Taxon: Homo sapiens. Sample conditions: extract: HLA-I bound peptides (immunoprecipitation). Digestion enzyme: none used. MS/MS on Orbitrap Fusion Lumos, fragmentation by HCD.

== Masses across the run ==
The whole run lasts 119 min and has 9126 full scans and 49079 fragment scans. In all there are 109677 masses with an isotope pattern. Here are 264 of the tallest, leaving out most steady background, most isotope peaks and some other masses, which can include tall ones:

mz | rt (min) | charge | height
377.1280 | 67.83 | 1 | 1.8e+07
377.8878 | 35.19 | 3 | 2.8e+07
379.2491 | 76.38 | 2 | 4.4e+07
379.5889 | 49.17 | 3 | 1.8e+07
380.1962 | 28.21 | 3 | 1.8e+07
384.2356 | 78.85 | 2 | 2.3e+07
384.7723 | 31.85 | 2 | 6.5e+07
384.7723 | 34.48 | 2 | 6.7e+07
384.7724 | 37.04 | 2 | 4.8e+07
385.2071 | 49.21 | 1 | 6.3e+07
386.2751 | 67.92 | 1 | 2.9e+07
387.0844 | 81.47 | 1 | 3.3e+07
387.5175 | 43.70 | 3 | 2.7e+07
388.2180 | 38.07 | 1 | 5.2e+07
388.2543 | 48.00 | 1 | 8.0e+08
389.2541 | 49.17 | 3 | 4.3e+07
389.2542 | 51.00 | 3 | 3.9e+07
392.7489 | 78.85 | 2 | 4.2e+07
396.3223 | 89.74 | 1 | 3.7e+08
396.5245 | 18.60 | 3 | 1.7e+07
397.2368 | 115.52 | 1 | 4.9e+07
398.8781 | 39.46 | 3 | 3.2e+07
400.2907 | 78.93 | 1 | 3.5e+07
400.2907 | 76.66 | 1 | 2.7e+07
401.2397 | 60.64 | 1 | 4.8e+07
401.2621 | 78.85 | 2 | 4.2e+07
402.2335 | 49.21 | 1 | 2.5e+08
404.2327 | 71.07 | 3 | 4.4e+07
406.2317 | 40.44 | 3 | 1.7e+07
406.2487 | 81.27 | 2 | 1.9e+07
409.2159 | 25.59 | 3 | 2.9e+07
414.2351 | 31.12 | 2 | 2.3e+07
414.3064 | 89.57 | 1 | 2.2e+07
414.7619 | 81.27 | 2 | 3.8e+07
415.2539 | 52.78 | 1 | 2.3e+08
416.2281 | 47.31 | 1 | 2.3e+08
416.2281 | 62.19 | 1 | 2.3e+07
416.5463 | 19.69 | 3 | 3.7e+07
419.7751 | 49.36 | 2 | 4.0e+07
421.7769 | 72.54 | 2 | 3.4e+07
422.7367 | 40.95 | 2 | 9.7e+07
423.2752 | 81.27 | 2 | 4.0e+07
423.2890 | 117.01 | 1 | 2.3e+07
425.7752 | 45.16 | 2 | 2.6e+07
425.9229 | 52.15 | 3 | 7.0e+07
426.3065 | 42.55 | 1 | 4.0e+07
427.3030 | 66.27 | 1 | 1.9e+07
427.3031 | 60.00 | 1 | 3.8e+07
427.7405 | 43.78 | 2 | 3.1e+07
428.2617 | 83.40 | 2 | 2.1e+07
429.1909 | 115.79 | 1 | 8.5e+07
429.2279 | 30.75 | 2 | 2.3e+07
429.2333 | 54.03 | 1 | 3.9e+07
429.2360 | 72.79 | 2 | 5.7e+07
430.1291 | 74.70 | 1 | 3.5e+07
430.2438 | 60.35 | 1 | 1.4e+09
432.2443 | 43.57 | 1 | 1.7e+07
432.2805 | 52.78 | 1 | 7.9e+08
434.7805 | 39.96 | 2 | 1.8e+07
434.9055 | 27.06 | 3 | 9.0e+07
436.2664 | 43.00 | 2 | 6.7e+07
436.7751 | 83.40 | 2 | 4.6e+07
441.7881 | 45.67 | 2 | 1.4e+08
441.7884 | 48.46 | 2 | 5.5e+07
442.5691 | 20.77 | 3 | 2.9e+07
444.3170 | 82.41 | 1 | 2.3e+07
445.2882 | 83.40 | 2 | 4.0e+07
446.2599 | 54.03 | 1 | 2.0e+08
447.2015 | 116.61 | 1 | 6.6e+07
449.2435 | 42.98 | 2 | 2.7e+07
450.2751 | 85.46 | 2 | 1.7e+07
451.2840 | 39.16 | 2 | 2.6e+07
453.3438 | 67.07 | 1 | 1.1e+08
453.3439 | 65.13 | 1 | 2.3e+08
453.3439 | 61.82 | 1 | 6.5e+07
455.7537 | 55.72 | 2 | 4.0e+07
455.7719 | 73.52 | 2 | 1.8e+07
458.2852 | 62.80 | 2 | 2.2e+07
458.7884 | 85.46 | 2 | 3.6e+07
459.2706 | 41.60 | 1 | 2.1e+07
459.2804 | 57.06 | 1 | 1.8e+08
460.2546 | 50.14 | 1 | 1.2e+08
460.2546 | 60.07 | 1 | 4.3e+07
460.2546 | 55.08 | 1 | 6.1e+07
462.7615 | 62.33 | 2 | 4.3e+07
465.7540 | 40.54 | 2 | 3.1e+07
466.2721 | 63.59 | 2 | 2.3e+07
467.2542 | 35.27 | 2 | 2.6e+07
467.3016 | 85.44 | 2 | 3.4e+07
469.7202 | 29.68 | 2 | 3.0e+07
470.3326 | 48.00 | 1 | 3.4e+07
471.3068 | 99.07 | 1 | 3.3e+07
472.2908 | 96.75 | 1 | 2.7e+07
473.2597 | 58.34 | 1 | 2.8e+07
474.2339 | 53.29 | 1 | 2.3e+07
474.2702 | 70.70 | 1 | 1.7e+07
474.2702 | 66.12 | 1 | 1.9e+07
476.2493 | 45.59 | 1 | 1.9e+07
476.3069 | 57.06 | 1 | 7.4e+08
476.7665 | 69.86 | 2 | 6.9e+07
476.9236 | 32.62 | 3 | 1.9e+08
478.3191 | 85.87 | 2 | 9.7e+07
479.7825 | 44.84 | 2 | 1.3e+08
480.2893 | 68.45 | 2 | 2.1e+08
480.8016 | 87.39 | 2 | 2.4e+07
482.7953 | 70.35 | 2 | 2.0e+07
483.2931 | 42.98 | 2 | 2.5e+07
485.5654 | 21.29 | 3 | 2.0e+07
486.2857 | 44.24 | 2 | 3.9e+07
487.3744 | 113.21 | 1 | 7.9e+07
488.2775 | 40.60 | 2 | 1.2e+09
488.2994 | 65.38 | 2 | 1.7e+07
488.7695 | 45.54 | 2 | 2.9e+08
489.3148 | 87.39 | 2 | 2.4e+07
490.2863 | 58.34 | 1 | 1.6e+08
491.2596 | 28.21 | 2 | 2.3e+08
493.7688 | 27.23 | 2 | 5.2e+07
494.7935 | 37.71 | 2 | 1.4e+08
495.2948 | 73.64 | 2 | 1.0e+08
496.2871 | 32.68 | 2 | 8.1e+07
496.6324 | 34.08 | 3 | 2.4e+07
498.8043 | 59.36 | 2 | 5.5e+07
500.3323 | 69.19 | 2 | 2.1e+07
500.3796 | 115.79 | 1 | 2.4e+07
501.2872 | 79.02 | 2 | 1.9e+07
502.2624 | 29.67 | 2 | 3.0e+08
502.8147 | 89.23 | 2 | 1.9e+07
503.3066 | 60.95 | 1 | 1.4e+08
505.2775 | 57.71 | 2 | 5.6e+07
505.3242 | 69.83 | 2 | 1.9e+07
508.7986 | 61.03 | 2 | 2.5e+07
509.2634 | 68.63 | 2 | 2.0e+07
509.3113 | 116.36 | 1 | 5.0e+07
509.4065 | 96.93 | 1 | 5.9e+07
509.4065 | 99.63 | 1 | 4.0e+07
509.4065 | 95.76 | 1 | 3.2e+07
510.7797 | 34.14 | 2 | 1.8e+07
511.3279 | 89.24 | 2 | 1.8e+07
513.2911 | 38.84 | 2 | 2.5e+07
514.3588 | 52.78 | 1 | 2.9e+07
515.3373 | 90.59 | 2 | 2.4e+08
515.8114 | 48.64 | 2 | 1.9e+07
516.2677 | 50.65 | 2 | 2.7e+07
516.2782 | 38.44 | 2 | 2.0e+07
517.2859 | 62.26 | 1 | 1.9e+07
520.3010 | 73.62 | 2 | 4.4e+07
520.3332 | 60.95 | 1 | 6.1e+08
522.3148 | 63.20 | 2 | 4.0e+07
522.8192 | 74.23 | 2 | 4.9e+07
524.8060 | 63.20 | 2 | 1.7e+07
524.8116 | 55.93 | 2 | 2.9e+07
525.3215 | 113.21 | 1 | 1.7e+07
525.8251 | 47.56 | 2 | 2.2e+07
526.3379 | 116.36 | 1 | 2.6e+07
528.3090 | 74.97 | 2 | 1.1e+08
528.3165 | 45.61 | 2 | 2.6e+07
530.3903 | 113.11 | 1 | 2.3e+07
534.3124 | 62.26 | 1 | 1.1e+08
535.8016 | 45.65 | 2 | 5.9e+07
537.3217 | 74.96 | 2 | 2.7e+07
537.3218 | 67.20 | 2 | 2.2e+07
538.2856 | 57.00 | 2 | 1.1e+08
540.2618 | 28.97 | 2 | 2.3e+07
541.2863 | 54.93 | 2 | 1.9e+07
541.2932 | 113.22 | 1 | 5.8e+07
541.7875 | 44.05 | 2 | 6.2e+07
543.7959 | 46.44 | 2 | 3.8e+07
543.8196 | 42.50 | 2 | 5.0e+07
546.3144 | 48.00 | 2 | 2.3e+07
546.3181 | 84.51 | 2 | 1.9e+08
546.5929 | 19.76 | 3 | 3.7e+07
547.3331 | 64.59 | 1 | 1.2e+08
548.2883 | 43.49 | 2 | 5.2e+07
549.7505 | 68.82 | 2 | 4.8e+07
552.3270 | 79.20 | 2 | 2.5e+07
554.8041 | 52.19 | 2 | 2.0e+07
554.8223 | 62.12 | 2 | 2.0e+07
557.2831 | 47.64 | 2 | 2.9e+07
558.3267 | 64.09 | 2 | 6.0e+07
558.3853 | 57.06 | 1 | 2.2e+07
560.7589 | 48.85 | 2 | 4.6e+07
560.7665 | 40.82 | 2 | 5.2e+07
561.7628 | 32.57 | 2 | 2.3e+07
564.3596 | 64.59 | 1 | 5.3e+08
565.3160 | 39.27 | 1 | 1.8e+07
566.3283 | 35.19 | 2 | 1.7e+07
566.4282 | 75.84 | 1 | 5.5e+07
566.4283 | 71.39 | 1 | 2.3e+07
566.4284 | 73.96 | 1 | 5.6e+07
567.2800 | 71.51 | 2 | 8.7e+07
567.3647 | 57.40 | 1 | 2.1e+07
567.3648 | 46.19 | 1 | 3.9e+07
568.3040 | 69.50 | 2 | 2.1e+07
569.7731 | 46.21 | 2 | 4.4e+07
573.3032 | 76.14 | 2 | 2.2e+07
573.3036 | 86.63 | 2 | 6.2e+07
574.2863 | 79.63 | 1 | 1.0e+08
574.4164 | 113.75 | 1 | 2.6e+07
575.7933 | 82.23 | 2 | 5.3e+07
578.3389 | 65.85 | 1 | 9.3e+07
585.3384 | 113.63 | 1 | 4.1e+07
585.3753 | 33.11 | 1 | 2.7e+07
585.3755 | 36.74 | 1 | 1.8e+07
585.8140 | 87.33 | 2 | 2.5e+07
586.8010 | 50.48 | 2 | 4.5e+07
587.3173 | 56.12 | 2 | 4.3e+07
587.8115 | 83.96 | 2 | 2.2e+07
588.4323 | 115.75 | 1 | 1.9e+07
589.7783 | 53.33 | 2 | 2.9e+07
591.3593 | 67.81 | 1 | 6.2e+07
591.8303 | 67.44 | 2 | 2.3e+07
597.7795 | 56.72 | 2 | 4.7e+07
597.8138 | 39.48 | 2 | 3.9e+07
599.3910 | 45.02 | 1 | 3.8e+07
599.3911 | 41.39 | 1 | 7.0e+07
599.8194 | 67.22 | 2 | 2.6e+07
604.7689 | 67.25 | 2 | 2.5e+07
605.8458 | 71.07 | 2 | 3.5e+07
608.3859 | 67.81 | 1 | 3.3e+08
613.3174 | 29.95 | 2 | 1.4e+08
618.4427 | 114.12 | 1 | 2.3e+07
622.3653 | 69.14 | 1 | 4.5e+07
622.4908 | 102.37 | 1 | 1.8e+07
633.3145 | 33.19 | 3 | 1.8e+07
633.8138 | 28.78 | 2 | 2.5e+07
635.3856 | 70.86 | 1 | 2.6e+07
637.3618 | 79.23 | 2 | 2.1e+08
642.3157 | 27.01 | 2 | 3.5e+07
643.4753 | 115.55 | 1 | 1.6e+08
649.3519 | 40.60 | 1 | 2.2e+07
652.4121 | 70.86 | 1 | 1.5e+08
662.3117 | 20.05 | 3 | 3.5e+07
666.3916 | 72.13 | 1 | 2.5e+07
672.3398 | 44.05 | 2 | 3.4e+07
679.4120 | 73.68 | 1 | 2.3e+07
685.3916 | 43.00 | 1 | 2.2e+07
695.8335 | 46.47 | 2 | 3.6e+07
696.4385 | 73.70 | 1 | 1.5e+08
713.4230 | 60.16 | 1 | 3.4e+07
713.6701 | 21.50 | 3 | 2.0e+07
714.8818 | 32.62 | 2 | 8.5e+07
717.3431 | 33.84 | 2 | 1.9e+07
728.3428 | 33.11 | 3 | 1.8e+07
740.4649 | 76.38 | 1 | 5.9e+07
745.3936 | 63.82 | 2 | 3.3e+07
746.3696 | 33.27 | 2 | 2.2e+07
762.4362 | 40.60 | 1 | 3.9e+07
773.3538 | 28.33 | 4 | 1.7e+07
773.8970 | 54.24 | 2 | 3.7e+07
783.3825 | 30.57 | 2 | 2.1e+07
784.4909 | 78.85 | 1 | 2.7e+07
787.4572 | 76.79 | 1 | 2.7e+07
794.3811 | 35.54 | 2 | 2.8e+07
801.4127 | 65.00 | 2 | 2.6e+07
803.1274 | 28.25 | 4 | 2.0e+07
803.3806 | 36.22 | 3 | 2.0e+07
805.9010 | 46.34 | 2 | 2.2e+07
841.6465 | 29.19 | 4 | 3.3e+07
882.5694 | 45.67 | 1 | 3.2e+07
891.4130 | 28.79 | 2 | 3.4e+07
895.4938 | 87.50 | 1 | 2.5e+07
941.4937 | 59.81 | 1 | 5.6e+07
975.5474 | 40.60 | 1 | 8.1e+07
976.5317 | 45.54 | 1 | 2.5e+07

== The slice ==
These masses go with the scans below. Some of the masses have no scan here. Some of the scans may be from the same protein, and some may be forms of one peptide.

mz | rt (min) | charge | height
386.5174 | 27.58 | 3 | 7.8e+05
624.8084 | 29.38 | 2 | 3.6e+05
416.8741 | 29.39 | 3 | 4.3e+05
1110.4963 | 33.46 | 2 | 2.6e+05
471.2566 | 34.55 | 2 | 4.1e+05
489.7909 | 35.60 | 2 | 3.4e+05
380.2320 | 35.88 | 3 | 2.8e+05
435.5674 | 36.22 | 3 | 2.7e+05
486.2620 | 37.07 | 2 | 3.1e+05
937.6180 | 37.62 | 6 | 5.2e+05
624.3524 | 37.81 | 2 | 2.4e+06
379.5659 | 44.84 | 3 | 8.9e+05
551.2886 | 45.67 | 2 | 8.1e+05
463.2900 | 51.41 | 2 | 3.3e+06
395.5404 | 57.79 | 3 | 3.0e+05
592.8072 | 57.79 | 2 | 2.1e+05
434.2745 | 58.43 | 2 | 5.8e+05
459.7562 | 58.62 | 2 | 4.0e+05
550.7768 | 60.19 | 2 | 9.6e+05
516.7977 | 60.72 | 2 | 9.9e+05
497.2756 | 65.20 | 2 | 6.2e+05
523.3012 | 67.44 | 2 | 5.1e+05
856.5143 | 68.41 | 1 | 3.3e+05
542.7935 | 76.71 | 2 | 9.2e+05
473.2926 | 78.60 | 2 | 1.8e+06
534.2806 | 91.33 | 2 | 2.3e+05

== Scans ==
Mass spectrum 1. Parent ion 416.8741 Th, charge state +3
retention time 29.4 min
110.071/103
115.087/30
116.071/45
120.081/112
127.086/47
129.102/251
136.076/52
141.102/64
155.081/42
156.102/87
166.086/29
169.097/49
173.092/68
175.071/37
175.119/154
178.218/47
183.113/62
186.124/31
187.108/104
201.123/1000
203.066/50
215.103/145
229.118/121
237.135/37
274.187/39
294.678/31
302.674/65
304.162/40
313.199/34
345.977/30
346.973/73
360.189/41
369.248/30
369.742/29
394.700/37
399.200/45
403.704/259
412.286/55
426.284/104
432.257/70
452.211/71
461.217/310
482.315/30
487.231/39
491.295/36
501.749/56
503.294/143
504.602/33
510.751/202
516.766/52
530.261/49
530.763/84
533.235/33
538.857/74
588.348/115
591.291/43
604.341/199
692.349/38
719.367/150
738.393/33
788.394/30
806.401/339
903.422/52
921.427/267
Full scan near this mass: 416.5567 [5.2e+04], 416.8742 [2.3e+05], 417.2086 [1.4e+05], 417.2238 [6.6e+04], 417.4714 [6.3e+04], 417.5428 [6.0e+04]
Matched peaks:
y1	175.119
y2	304.162
y3	432.257
y4	503.294
y5	604.341
y5++	302.674
y6	719.367
y6++	360.189
y7	806.401
y7++	403.704
y8	921.427
y8++	461.217
y9++	510.751
b2	229.118
y7-H2O	788.394
y7-H2O++	394.700
y8-H2O	903.422
y8-H2O++	452.211
y9-H2O++	501.749
a2	201.123
int. TA-H2O	155.081
int. TA	173.092
int. DS-CO	175.071
int. VD-CO	187.108
int. DS	203.066
int. VD	215.103
First choice: DIVDSDTAKER
Conf.: 0.99
Protein: Bridge-like lipid transfer protein family member 1 (BLTP1, Q2LD37)

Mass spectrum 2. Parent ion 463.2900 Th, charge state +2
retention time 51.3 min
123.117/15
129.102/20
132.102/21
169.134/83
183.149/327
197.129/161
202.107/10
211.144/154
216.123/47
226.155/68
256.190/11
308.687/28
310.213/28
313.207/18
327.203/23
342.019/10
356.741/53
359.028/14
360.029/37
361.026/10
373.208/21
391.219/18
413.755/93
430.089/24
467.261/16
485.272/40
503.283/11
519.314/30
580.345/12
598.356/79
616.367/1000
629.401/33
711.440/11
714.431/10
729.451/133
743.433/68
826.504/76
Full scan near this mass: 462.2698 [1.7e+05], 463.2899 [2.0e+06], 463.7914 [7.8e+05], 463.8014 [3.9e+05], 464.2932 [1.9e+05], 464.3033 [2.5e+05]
Matched peaks:
y1	132.102
y4	391.219
y5	519.314
y6	616.367
y6++	308.687
y7	729.451
y8	826.504
y8++	413.755
b2	197.129
b3	310.213
y4-H2O	373.208
y6-H2O	598.356
y7-H2O	711.440
a2	169.134
int. PI-CO	183.149
int. PI	211.144
int. PK	226.155
int. PKT	327.203
int. PKTGT	485.272
First choice: VPIPKTGTL
Conf.: 0.99
Protein: Endoglin (ENG, P17813)

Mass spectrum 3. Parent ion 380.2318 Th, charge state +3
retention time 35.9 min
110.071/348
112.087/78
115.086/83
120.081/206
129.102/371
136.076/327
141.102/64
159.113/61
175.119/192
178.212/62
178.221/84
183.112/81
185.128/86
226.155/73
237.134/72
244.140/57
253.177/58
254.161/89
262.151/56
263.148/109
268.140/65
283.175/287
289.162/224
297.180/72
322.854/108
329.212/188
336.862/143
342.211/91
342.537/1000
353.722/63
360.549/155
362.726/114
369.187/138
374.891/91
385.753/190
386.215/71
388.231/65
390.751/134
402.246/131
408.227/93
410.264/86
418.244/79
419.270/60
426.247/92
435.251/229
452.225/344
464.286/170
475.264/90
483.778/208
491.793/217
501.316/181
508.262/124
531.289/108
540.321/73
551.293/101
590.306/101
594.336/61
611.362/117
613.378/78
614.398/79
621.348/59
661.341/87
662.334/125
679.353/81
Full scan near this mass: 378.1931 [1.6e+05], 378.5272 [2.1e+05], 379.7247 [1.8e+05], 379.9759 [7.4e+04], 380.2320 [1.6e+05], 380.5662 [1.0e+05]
Matched peaks:
y3	402.246
y4	501.316
y5	614.398
y6++	385.753
y8++	491.793
b2	254.161
b3	369.187
b4++	263.148
b7++	426.247
b2-NH3	237.134
b4-NH3	508.262
b5-NH3	621.348
immonium R-NH3	112.087
First choice: RPDRLVNRL
Conf.: 0.99
Protein: Cold shock domain-containing protein E1 (CSDE1, O75534)

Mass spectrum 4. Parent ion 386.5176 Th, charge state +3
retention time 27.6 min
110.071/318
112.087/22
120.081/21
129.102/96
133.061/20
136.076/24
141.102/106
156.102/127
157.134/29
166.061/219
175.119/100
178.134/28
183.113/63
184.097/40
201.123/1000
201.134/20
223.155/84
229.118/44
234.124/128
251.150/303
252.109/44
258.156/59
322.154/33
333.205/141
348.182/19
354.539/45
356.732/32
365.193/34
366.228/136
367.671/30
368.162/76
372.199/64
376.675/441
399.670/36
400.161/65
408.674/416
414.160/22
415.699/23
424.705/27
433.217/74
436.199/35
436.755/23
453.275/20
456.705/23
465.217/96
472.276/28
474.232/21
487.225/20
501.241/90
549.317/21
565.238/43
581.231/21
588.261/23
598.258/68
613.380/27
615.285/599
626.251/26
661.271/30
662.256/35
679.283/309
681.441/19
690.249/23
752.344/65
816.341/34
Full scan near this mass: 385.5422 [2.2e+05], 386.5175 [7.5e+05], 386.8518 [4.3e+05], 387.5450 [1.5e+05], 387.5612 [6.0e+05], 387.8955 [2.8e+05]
Matched peaks:
y1	175.119
y2	322.154
y3	436.199
y4	565.238
y5	679.283
y6	816.341
y6++	408.674
y7++	465.217
b2	229.118
y2-CH4SO	258.156
y3-CH4SO	372.199
y4-CH4SO	501.241
y5-CH4SO	615.285
y5-H2O	661.271
y5-NH3	662.256
y6-CH4SO	752.344
y6-CH4SO++	376.675
y6-H2O++	399.670
y6-NH3++	400.161
y7-CH4SO++	433.217
y7-NH3++	456.705
a2	201.123
int. IH-CO	223.155
int. IH	251.150
int. HN	252.109
int. IHN	365.193
immonium H	110.071
immonium R-NH3	112.087
First choice: DIIHNENM(+15.99)R
Conf.: 0.99
Protein: Ezrin (EZR, P15311)

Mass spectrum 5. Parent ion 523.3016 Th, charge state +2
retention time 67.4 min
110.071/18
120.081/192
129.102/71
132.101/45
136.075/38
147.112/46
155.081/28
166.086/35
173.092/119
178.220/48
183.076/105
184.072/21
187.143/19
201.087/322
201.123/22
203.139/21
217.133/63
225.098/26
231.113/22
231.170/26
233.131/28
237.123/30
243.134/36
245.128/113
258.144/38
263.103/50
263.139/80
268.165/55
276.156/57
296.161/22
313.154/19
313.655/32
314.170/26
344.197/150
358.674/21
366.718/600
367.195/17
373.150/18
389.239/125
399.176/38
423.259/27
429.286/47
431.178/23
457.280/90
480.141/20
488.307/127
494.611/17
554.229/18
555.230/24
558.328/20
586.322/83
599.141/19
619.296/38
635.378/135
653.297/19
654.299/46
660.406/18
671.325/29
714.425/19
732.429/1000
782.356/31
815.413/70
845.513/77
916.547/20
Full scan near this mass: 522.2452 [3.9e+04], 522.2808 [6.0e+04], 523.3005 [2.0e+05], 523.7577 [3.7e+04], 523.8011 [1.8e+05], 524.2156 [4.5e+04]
Matched peaks:
y1	147.112
y2	276.156
y3	389.239
y4	488.307
y5	635.378
y6	732.429
y6++	366.718
y7	845.513
y7++	423.259
y8	916.547
b2	201.087
b3	314.170
y1-H2O	129.102
y2-H2O	258.144
b2-H2O	183.076
b3-H2O	296.161
a2	173.092
int. PF-CO	217.133
int. IE	243.134
int. PF	245.128
int. PFV	344.197
int. IPFV	457.280
int. PFVIE	586.322
immonium F	120.081
First choice: EAIPFVIEK
Conf.: 0.99
Protein: 2-hydroxyacyl-CoA lyase 1 (HACL1, Q9UJ83)

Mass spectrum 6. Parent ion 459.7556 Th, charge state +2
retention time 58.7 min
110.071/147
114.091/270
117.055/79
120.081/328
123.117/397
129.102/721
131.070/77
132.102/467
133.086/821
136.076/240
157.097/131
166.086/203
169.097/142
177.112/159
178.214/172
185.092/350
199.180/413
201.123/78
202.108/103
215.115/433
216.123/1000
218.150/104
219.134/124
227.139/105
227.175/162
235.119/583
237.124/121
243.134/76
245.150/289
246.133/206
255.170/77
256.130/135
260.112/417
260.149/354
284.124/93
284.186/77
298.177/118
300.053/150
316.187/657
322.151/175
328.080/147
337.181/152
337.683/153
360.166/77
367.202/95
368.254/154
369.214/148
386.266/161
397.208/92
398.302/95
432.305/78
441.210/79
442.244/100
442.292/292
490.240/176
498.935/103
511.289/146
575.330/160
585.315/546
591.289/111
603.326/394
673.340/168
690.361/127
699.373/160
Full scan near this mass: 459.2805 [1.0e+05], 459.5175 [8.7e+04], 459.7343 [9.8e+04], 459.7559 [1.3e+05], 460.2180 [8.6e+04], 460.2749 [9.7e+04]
Matched peaks:
y1	132.102
y2	219.134
y3	316.187
b2	235.119
b3	322.151
b5	490.240
b6	603.326
y1-H2O	114.091
y2-H2O	201.123
y3-H2O	298.177
b6-H2O	585.315
a6	575.330
int. SPA	256.130
int. SPAL	369.214
immonium H	110.071
First choice: PHSPALPSL
Conf.: 0.99
Protein: MPN domain-containing protein (MPND, Q8N594)

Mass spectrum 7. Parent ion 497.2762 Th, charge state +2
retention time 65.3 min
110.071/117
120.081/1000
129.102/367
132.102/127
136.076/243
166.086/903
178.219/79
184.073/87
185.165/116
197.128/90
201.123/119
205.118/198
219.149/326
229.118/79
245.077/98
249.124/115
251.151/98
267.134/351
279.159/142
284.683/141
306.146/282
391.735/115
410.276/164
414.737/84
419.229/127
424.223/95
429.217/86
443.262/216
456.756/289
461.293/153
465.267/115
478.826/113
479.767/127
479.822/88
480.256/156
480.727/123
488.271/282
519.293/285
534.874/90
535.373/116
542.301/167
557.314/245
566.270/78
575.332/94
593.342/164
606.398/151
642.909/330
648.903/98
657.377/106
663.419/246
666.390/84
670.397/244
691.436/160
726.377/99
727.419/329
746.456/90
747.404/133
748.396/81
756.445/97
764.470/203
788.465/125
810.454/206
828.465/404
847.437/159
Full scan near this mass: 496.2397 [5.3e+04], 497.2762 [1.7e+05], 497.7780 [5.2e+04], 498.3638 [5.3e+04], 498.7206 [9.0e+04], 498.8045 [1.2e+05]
Matched peaks:
y1	166.086
y2	267.134
b4	410.276
b5	557.314
b5++	279.159
b6	670.397
b7	727.419
b8	828.465
b8++	414.737
y2-H2O	249.124
y3-H2O	306.146
y4-H2O	419.229
y5-H2O	566.270
y8-H2O	847.437
b4-NH3++	197.128
b6-CH4SO	606.398
b7-CH4SO	663.419
b8-CH4SO	764.470
b8-H2O	810.454
p-H2O++	488.271
int. PALM(+15.99)	429.217
int. PALM(+15.99)L	542.301
immonium F	120.081
First choice: KPALM(+15.99)LGTF
Conf.: 0.99
Protein: Bridge-like lipid transfer protein family member 1 (BLTP1, Q2LD37)

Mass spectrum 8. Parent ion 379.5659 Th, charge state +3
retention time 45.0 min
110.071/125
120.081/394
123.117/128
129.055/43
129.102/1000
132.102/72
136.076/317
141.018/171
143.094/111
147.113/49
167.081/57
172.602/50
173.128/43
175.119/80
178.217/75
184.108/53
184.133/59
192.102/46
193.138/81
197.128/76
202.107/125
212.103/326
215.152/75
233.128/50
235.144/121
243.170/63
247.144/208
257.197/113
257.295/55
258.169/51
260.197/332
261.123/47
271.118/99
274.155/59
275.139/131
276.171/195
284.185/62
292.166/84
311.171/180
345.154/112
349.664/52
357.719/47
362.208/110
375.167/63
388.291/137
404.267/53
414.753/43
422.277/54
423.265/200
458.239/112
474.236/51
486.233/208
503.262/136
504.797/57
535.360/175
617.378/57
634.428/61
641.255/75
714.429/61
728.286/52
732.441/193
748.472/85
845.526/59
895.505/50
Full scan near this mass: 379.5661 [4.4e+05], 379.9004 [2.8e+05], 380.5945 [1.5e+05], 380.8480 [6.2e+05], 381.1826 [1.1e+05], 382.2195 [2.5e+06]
Matched peaks:
y1	132.102
y2	260.197
y3	388.291
y4	535.360
y5	634.428
y6	748.472
y7	845.526
y7++	423.265
y8++	504.797
b2	292.166
b4	503.262
y2-NH3	243.170
y7-NH3++	414.753
b2-H2O	274.155
b2-NH3	275.139
b4-NH3	486.233
int. PNV	311.171
int. YPN	375.167
int. FKK	404.267
int. PNVF	458.239
int. YPNV	474.236
int. PNVFKK	714.429
immonium F	120.081
immonium Y	136.076
First choice: KYPNVFKKI
Conf.: 0.99
Protein: S-adenosylhomocysteine hydrolase-like protein 1 (AHCYL1, O43865)

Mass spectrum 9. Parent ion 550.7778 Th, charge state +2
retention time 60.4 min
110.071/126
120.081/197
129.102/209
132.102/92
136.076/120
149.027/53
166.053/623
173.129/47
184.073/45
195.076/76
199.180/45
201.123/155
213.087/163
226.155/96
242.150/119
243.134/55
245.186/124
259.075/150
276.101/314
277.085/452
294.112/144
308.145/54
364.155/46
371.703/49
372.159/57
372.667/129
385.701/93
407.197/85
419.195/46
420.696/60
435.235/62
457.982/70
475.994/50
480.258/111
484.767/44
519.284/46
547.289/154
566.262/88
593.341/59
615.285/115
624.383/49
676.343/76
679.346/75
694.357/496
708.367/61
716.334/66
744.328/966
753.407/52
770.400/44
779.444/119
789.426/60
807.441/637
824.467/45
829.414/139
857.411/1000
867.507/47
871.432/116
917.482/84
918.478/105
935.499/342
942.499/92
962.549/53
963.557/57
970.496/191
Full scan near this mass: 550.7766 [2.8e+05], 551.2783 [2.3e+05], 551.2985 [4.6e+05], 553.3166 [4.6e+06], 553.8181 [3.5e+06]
Matched peaks:
y1	166.053
y2	294.112
y3	407.197
b2	226.155
b5	547.289
b6	694.357
b7	807.441
b8	935.499
y2-H2O	276.101
y2-NH3	277.085
b6-H2O	676.343
b7-H2O	789.426
b8-H2O	917.482
b8-NH3	918.478
a7	779.444
int. PSSF	419.195
int. PSSFF	566.262
int. PSSFFL	679.346
immonium F	120.081
First choice: KPSSFFLQM(+15.99)
Conf.: 0.99
Protein: Cordon-bleu protein-like 1 (COBLL1, Q53SF7)

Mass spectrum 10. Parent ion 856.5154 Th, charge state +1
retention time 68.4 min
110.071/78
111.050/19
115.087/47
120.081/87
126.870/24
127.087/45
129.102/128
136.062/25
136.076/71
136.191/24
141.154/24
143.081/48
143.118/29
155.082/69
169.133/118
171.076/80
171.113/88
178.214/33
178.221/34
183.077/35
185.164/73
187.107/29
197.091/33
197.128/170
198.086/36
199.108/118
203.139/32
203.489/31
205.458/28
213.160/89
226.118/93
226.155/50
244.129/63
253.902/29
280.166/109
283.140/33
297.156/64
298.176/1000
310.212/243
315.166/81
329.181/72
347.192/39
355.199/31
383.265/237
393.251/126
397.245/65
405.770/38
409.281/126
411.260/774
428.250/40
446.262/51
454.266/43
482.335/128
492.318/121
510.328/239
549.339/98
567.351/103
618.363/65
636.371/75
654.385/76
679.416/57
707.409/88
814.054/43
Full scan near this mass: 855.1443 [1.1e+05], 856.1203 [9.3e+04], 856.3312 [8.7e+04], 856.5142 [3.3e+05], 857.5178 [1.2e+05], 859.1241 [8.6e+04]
Matched peaks:
y2	203.139
y4	347.192
y5	446.262
b2	199.108
b3	298.176
b4	411.260
b5	510.328
b6	567.351
b7	654.385
y4-H2O	329.181
y5-H2O	428.250
b4-H2O	393.251
b5-H2O	492.318
b6-H2O	549.339
b7-H2O	636.371
b8-H2O	707.409
a2	171.113
a4	383.265
a5	482.335
int. PV-CO	169.133
int. VI-CO	185.164
int. PV	197.128
int. VI	213.160
int. VGS-H2O	226.118
int. VGS	244.129
int. PVI	310.212
int. VGSA	315.166
int. PVIV	409.281
First choice: TPVIVGSAL
Conf.: 0.99
Protein: Elongation factor Tu, mitochondrial (TUFM, P49411)

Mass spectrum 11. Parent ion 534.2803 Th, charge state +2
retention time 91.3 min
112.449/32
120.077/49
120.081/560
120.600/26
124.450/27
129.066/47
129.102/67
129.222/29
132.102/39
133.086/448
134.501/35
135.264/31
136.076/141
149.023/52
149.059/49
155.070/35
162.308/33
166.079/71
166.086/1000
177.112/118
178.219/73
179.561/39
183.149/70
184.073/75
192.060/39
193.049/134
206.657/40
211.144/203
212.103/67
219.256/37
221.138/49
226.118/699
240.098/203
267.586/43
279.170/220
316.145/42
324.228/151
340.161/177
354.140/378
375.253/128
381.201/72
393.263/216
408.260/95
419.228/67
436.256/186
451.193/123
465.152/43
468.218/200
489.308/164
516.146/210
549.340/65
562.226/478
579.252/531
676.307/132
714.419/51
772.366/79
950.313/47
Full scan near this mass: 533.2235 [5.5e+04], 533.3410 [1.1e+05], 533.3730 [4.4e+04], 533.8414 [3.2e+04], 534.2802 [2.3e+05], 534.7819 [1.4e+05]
Matched peaks:
y1	166.086
y2	279.170
y4	489.308
y6	714.419
b2	240.098
b3	354.140
b4	451.193
b5	579.252
b6	676.307
b5-NH3	562.226
b7-NH3	772.366
a2	212.103
int. PL-CO	183.149
int. PL	211.144
int. PQ	226.118
int. PLI	324.228
int. QNP	340.161
int. PQPL	436.256
int. QNPQ	468.218
int. PQPLI	549.340
immonium F	120.081
First choice: (-17.03)-QQNPQPLIF
Conf.: 0.99
Protein: AH receptor-interacting protein (AIP, O00170)

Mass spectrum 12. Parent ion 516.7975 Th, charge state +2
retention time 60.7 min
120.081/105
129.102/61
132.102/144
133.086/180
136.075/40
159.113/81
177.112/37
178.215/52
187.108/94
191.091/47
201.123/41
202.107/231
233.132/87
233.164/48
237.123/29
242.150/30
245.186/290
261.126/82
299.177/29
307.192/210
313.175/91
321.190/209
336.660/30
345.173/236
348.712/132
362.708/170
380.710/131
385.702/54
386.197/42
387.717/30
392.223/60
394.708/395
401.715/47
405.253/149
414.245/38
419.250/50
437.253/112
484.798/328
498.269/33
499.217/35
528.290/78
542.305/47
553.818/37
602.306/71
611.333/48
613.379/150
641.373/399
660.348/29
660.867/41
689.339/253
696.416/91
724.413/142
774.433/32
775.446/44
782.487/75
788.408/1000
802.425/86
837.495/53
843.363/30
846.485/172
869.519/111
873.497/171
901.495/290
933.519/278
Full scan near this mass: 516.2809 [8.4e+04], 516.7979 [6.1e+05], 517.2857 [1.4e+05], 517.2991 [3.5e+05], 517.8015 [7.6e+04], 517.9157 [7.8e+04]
Matched peaks:
y1	132.102
y2	245.186
y3	392.223
y6	775.446
y7	846.485
y8	933.519
b2	187.108
b4	414.245
b5	528.290
b6	641.373
b6++	321.190
b7	788.408
b7++	394.708
b8	901.495
y7-CH4SO	782.487
y8-CH4SO	869.519
b7-CH4SO	724.413
b7-H2O++	385.702
b7-NH3++	386.197
b8-CH4SO	837.495
a2	159.113
a6	613.379
a8	873.497
p-CH4SO++	484.798
int. IM(+15.99)-CO	233.132
int. IM(+15.99)	261.126
First choice: VSARNIM(+15.99)LL
Conf.: 0.99
Protein: Cold shock domain-containing protein E1 (CSDE1, O75534)

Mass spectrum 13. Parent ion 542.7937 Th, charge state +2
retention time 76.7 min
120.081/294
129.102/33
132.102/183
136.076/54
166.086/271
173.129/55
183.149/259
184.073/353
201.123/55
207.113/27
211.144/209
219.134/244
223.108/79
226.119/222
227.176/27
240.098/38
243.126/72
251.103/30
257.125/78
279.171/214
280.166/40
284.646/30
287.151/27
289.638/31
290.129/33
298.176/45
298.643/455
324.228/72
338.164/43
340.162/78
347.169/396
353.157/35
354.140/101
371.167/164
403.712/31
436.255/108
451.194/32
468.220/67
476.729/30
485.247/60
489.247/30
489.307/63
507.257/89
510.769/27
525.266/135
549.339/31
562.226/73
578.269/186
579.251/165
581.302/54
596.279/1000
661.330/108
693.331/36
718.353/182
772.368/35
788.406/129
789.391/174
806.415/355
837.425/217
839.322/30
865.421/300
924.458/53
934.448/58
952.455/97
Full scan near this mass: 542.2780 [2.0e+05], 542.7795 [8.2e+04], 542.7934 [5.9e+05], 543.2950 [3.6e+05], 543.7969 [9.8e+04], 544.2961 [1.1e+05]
Compared with scan 11, this peptide measures about 17.03 Da heavier. Shared peaks include that scan's y1, y2 and y4. Shifted by that mass: that scan's b2 to 257.125, b3 to 371.167, b4 to 468.220, b5 to 596.279, b6 to 693.331.
Matched peaks:
y1	166.086
y2	279.171
y4	489.307
b2	257.125
b3	371.167
b4	468.220
b5	596.279
b6	693.331
b7	806.415
b2-NH3	240.098
b3-H2O	353.157
b3-NH3	354.140
b4-NH3	451.194
b5-H2O	578.269
b5-NH3	579.251
b7-H2O	788.406
b7-NH3	789.391
int. PL-CO	183.149
int. PL	211.144
int. PQ	226.119
int. LI	227.176
int. PLI	324.228
int. QNP	340.162
int. PQPL	436.255
int. PQPLI	549.339
immonium F	120.081
First choice: QQNPQPLIF
Conf.: 0.99
Protein: AH receptor-interacting protein (AIP, O00170)

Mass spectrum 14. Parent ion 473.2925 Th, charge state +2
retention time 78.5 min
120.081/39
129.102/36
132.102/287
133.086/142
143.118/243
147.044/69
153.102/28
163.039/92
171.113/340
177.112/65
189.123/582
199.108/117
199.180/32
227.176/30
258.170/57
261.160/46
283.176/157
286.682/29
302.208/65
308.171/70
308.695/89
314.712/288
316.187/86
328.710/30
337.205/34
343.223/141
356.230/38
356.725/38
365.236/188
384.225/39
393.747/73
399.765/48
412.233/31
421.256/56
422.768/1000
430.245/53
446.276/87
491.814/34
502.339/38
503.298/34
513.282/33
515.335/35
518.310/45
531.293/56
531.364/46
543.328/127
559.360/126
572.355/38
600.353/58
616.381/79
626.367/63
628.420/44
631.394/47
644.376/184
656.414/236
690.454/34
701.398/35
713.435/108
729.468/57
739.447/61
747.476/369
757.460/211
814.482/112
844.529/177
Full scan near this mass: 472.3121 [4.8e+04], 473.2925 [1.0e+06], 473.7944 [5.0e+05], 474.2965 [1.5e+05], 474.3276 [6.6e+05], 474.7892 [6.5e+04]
Matched peaks:
y1	132.102
y2	189.123
y3	302.208
y6	690.454
y7	747.476
y8	844.529
y8++	422.768
b2	199.108
b4	384.225
b5	531.293
b6	644.376
b7	757.460
b8	814.482
b5-H2O	513.282
b6-H2O	626.367
b7-H2O	739.447
a2	171.113
a4	356.230
a5	503.298
a6	616.381
a7	729.468
int. LL-CO	199.180
int. LL	227.176
int. FL	261.160
int. PGK	283.176
int. PGKF	430.245
int. GKFL	446.276
int. KFLL	502.339
int. PGKFL	543.328
int. PGKFLL	656.414
immonium F	120.081
First choice: TPGKFLLGL
Conf.: 0.99
Protein: Protein FAM8A1 (FAM8A1, Q9UBU6)

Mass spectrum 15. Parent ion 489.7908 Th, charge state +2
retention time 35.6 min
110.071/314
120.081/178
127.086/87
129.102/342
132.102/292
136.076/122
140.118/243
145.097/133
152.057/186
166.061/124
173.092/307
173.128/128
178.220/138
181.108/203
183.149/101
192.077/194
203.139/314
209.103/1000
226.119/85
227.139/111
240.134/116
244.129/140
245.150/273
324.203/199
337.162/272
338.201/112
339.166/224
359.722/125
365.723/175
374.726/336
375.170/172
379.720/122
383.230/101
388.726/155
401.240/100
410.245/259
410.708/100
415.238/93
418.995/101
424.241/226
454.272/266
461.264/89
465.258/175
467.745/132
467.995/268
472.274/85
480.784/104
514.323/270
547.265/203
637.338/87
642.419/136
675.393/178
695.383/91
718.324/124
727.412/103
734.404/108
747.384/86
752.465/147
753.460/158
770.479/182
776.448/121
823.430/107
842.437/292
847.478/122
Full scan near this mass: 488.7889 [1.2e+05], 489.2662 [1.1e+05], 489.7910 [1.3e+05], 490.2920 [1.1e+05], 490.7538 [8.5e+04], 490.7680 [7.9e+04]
Matched peaks:
y1	132.102
y2	203.139
y5	514.323
y6	642.419
y7	770.479
y8++	454.272
b2	209.103
b3	337.162
b4	465.258
b6	675.393
b6++	338.201
b7	776.448
b7++	388.726
b8	847.478
b8++	424.241
y7-H2O	752.465
b7-H2O++	379.720
b8-H2O++	415.238
a2	181.108
p-H2O++	480.784
int. TA-CO	145.097
int. TA	173.092
int. PITA	383.230
immonium H	110.071
First choice: AHQKPITAL
Conf.: 0.99
Protein: Sterol regulatory element-binding protein cleavage-activating protein (SCAP, Q12770)

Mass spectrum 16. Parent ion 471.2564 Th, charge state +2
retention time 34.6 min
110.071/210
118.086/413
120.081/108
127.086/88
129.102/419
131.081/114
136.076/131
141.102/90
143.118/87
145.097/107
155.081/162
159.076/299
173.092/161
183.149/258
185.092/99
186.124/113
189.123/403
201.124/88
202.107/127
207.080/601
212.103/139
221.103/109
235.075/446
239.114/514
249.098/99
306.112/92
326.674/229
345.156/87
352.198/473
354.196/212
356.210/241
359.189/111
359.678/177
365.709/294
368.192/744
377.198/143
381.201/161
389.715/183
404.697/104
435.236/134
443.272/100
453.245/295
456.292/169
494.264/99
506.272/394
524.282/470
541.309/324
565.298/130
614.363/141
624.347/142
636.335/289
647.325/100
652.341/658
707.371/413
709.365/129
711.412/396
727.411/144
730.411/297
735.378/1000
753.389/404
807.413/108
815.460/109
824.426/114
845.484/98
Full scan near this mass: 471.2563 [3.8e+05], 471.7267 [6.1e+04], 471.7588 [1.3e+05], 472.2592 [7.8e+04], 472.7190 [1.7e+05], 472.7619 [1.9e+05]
Matched peaks:
y1	118.086
y2	189.123
b2	239.114
b3	352.198
b4	453.245
b5	524.282
b6	652.341
b6++	326.674
b7	753.389
b7++	377.198
b8	824.426
b2-H2O	221.103
b4-H2O	435.236
b5-H2O	506.272
b7-H2O	735.378
b7-H2O++	368.192
a6	624.347
int. TA-CO	145.097
int. TA-H2O	155.081
int. TA	173.092
immonium H	110.071
First choice: THITAQTAV
Conf.: 0.99
Protein: S-adenosylhomocysteine hydrolase-like protein 1 (AHCYL1, O43865) (or a close relative)

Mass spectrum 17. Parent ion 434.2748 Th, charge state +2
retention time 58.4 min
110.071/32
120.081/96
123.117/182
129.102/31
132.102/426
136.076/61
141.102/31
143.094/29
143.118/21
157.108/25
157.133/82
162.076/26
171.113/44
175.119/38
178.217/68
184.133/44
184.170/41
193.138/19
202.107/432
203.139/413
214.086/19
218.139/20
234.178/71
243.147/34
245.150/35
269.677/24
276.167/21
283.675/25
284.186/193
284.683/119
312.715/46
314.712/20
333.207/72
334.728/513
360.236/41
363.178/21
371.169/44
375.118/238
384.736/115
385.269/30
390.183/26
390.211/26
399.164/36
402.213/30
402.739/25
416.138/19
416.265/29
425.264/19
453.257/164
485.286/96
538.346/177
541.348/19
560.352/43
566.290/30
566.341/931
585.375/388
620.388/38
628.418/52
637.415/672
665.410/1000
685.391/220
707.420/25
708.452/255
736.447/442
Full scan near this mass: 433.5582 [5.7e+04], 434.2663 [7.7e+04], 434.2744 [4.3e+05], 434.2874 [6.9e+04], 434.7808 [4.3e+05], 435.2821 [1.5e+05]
Matched peaks:
y1	132.102
y2	203.139
b5	453.257
b6	566.341
b6++	283.675
b7	665.410
b7++	333.207
b8	736.447
a5	425.264
a6	538.346
a7	637.415
a8	708.452
int. VA-CO	143.118
int. VA	171.113
First choice: RPAGALVAL
Conf.: 0.80
Other candidates: other (confidence 0.20)
Protein: Peroxisomal leader peptide-processing protease (TYSND1, Q2T9J0), if the peptide is right

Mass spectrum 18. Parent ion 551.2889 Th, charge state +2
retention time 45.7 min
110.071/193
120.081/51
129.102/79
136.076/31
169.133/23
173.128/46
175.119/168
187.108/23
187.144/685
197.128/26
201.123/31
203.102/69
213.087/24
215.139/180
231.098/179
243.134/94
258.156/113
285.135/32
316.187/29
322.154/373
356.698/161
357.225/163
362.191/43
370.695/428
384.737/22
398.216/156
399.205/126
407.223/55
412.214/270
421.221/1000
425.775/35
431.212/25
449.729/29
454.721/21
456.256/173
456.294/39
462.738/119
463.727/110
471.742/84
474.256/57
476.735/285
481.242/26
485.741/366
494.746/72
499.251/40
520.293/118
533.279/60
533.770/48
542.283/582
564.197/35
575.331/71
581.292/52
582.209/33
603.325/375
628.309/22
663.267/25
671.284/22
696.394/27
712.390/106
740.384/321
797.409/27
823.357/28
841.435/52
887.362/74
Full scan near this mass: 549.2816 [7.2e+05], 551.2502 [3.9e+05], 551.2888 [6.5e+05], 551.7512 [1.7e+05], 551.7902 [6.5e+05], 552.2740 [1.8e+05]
Matched peaks:
y3	362.191
y4	499.251
b4	456.256
b5	603.325
b6	740.384
b6++	370.695
b7	841.435
b7++	421.221
b8++	485.741
y2-H2O	243.134
y4-H2O	481.242
y5-H2O	628.309
b7-H2O++	412.214
b8-H2O++	476.735
a5	575.331
a6	712.390
p-H2O++	542.283
int. TE-CO	203.102
int. TE-H2O	213.087
int. TE	231.098
int. FH	285.135
immonium H	110.071
immonium F	120.081
First choice: RVAEFHTEL
Conf.: 0.99
Protein: 26S proteasome non-ATPase regulatory subunit 8 (PSMD8, P48556)

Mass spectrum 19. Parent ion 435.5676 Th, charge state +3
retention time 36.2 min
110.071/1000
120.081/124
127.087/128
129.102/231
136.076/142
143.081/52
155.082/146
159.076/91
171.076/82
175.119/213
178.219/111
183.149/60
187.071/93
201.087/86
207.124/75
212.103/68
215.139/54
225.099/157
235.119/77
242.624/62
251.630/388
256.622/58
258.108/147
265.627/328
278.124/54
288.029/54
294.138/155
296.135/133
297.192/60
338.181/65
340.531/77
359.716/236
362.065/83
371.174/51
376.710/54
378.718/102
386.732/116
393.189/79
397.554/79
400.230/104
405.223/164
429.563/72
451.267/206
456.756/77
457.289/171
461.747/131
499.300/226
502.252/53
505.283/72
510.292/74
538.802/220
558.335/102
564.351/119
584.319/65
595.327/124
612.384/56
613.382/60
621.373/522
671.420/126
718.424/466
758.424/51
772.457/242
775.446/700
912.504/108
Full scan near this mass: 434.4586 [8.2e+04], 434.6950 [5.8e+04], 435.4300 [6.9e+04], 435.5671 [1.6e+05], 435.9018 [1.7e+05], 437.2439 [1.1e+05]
Matched peaks:
y1	175.119
y2	338.181
y3	451.267
y4	564.351
y5	621.373
y6	718.424
y6++	359.716
y7	775.446
y8	912.504
y8++	456.756
y9++	505.283
y11++	584.319
b2	225.099
b3	296.135
b4	393.189
b5++	265.627
b6++	294.138
b8++	371.174
y7-NH3	758.424
b3-H2O	278.124
b5-H2O++	256.622
p-H2O+++	429.563
int. GP-CO	127.087
int. GP	155.082
int. SA	159.076
int. PH-CO	207.124
int. GPG	212.103
int. PH	235.119
immonium H	110.071
immonium Y	136.076
First choice: HSAPHGPGLIYR
Conf.: 0.99
Protein: Alpha-2-HS-glycoprotein (AHSG, P02765)

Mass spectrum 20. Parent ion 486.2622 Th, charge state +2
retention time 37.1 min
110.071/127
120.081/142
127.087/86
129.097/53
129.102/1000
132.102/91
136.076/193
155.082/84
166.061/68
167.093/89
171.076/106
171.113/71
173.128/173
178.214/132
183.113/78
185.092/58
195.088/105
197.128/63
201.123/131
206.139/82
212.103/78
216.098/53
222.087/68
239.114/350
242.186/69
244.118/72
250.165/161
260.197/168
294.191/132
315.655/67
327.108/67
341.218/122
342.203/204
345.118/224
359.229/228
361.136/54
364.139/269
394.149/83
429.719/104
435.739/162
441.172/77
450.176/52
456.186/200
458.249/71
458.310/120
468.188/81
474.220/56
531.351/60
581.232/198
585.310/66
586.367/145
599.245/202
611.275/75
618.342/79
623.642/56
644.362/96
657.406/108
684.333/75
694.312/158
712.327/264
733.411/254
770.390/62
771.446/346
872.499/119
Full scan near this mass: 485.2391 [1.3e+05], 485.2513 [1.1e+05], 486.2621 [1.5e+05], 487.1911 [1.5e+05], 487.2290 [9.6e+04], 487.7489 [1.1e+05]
Matched peaks:
y1	132.102
y2	260.197
y5	531.351
y7	733.411
y8++	435.739
b2	239.114
b4	441.172
b6	599.245
b7	712.327
y2-H2O	242.186
b6-H2O	581.232
b7-H2O	694.312
a7	684.333
int. SDSA	361.136
immonium H	110.071
First choice: THSDSALKI
Conf.: 0.99
Protein: Bridge-like lipid transfer protein family member 1 (BLTP1, Q2LD37)

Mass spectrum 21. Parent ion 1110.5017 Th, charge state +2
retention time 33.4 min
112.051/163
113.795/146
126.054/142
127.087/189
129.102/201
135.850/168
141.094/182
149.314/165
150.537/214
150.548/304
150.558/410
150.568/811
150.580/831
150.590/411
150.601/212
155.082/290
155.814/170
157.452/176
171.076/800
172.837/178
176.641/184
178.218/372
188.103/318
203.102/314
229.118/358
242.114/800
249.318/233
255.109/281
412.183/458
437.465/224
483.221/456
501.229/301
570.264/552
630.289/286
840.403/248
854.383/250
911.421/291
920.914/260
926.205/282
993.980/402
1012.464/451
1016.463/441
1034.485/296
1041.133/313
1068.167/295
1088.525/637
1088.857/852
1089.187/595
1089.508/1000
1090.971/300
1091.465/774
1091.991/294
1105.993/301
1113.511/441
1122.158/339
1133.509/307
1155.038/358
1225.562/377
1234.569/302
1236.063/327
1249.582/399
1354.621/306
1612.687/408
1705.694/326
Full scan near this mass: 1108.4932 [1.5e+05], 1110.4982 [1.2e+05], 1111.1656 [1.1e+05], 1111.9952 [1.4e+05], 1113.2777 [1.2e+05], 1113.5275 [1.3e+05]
Matched peaks: nothing assigned
First choice: not identified

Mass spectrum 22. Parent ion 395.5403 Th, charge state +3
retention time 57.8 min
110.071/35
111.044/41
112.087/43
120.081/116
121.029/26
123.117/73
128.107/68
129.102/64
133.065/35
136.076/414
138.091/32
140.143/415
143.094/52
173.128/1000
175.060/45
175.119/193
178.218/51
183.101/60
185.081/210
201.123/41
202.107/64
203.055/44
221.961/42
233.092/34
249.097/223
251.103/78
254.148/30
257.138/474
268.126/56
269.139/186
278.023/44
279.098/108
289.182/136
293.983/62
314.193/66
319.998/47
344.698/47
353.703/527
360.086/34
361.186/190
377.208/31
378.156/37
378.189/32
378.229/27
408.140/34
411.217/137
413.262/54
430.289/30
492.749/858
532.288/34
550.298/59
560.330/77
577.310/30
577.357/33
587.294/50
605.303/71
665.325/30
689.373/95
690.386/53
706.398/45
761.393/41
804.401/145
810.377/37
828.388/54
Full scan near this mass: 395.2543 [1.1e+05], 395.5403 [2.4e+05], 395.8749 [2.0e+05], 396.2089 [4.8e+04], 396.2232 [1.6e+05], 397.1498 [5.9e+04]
Matched peaks:
y1	175.119
y3	430.289
y4	577.357
y4++	289.182
y5	706.398
y5++	353.703
y6++	411.217
y7++	492.749
b2	201.123
y2-NH3	314.193
y3-NH3	413.262
y4-NH3	560.330
y5-NH3	689.373
y5-H2O++	344.698
y6-NH3	804.401
a2	173.128
int. YD-CO	251.103
int. YD	279.098
int. YDE	408.140
int. EFVR	532.288
immonium R-NH3	112.087
immonium F	120.081
immonium Y	136.076
First choice: SIYDEFVRR
Conf.: 0.99
Protein: Aldehyde dehydrogenase 1A1 (ALDH1A1, P00352)

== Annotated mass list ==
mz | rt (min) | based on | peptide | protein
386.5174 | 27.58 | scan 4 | DIIHNENM(+15.99)R | EZR
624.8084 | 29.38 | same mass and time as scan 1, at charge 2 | DIVDSDTAKER | BLTP1
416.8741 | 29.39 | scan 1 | DIVDSDTAKER | BLTP1
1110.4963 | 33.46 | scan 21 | no label | -
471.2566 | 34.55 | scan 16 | THITAQTAV | AHCYL1 (or a close relative)
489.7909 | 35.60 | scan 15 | AHQKPITAL | SCAP
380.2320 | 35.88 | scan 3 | RPDRLVNRL | CSDE1
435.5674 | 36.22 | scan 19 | HSAPHGPGLIYR | AHSG
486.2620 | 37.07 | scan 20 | THSDSALKI | BLTP1
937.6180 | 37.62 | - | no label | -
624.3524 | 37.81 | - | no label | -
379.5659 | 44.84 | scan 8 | KYPNVFKKI | AHCYL1
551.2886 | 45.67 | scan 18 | RVAEFHTEL | PSMD8
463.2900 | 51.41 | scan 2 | VPIPKTGTL | ENG
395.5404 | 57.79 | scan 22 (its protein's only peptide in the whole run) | SIYDEFVRR | ALDH1A1 (rests on one peptide)
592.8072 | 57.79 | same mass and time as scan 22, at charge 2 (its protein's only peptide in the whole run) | SIYDEFVRR | ALDH1A1 (rests on one peptide)
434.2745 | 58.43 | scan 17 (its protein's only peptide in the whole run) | RPAGALVAL (uncertain) | TYSND1, if the peptide is right (rests on one peptide)
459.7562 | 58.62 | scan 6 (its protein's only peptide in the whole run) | PHSPALPSL | MPND (rests on one peptide)
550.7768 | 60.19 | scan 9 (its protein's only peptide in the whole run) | KPSSFFLQM(+15.99) | COBLL1 (rests on one peptide)
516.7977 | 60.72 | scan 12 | VSARNIM(+15.99)LL | CSDE1
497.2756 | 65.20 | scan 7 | KPALM(+15.99)LGTF | BLTP1
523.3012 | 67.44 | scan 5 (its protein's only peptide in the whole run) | EAIPFVIEK | HACL1 (rests on one peptide)
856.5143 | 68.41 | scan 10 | TPVIVGSAL | TUFM
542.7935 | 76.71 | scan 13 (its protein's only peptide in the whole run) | QQNPQPLIF | AIP (rests on one peptide)
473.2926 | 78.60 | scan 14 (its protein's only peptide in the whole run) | TPGKFLLGL | FAM8A1 (rests on one peptide)
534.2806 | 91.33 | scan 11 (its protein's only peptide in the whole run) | (-17.03)-QQNPQPLIF | AIP (rests on one peptide)

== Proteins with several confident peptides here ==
- Scans 1, 7 and 20: 3 peptides of Bridge-like lipid transfer protein family member 1 (BLTP1, Q2LD37). These scans cover residues 2245-2253, 2481-2491 and 2510-2518 of its 5005 residues.
- Scans 3 and 12: 2 peptides of Cold shock domain-containing protein E1 (CSDE1, O75534). These scans cover residues 171-179 and 749-757 of its 798 residues.
- Scans 8 and 16: 2 peptides of S-adenosylhomocysteine hydrolase-like protein 1 (AHCYL1, O43865). These scans cover residues 152-160 and 240-248 of its 530 residues. 1 of the peptides could also come from a close relative.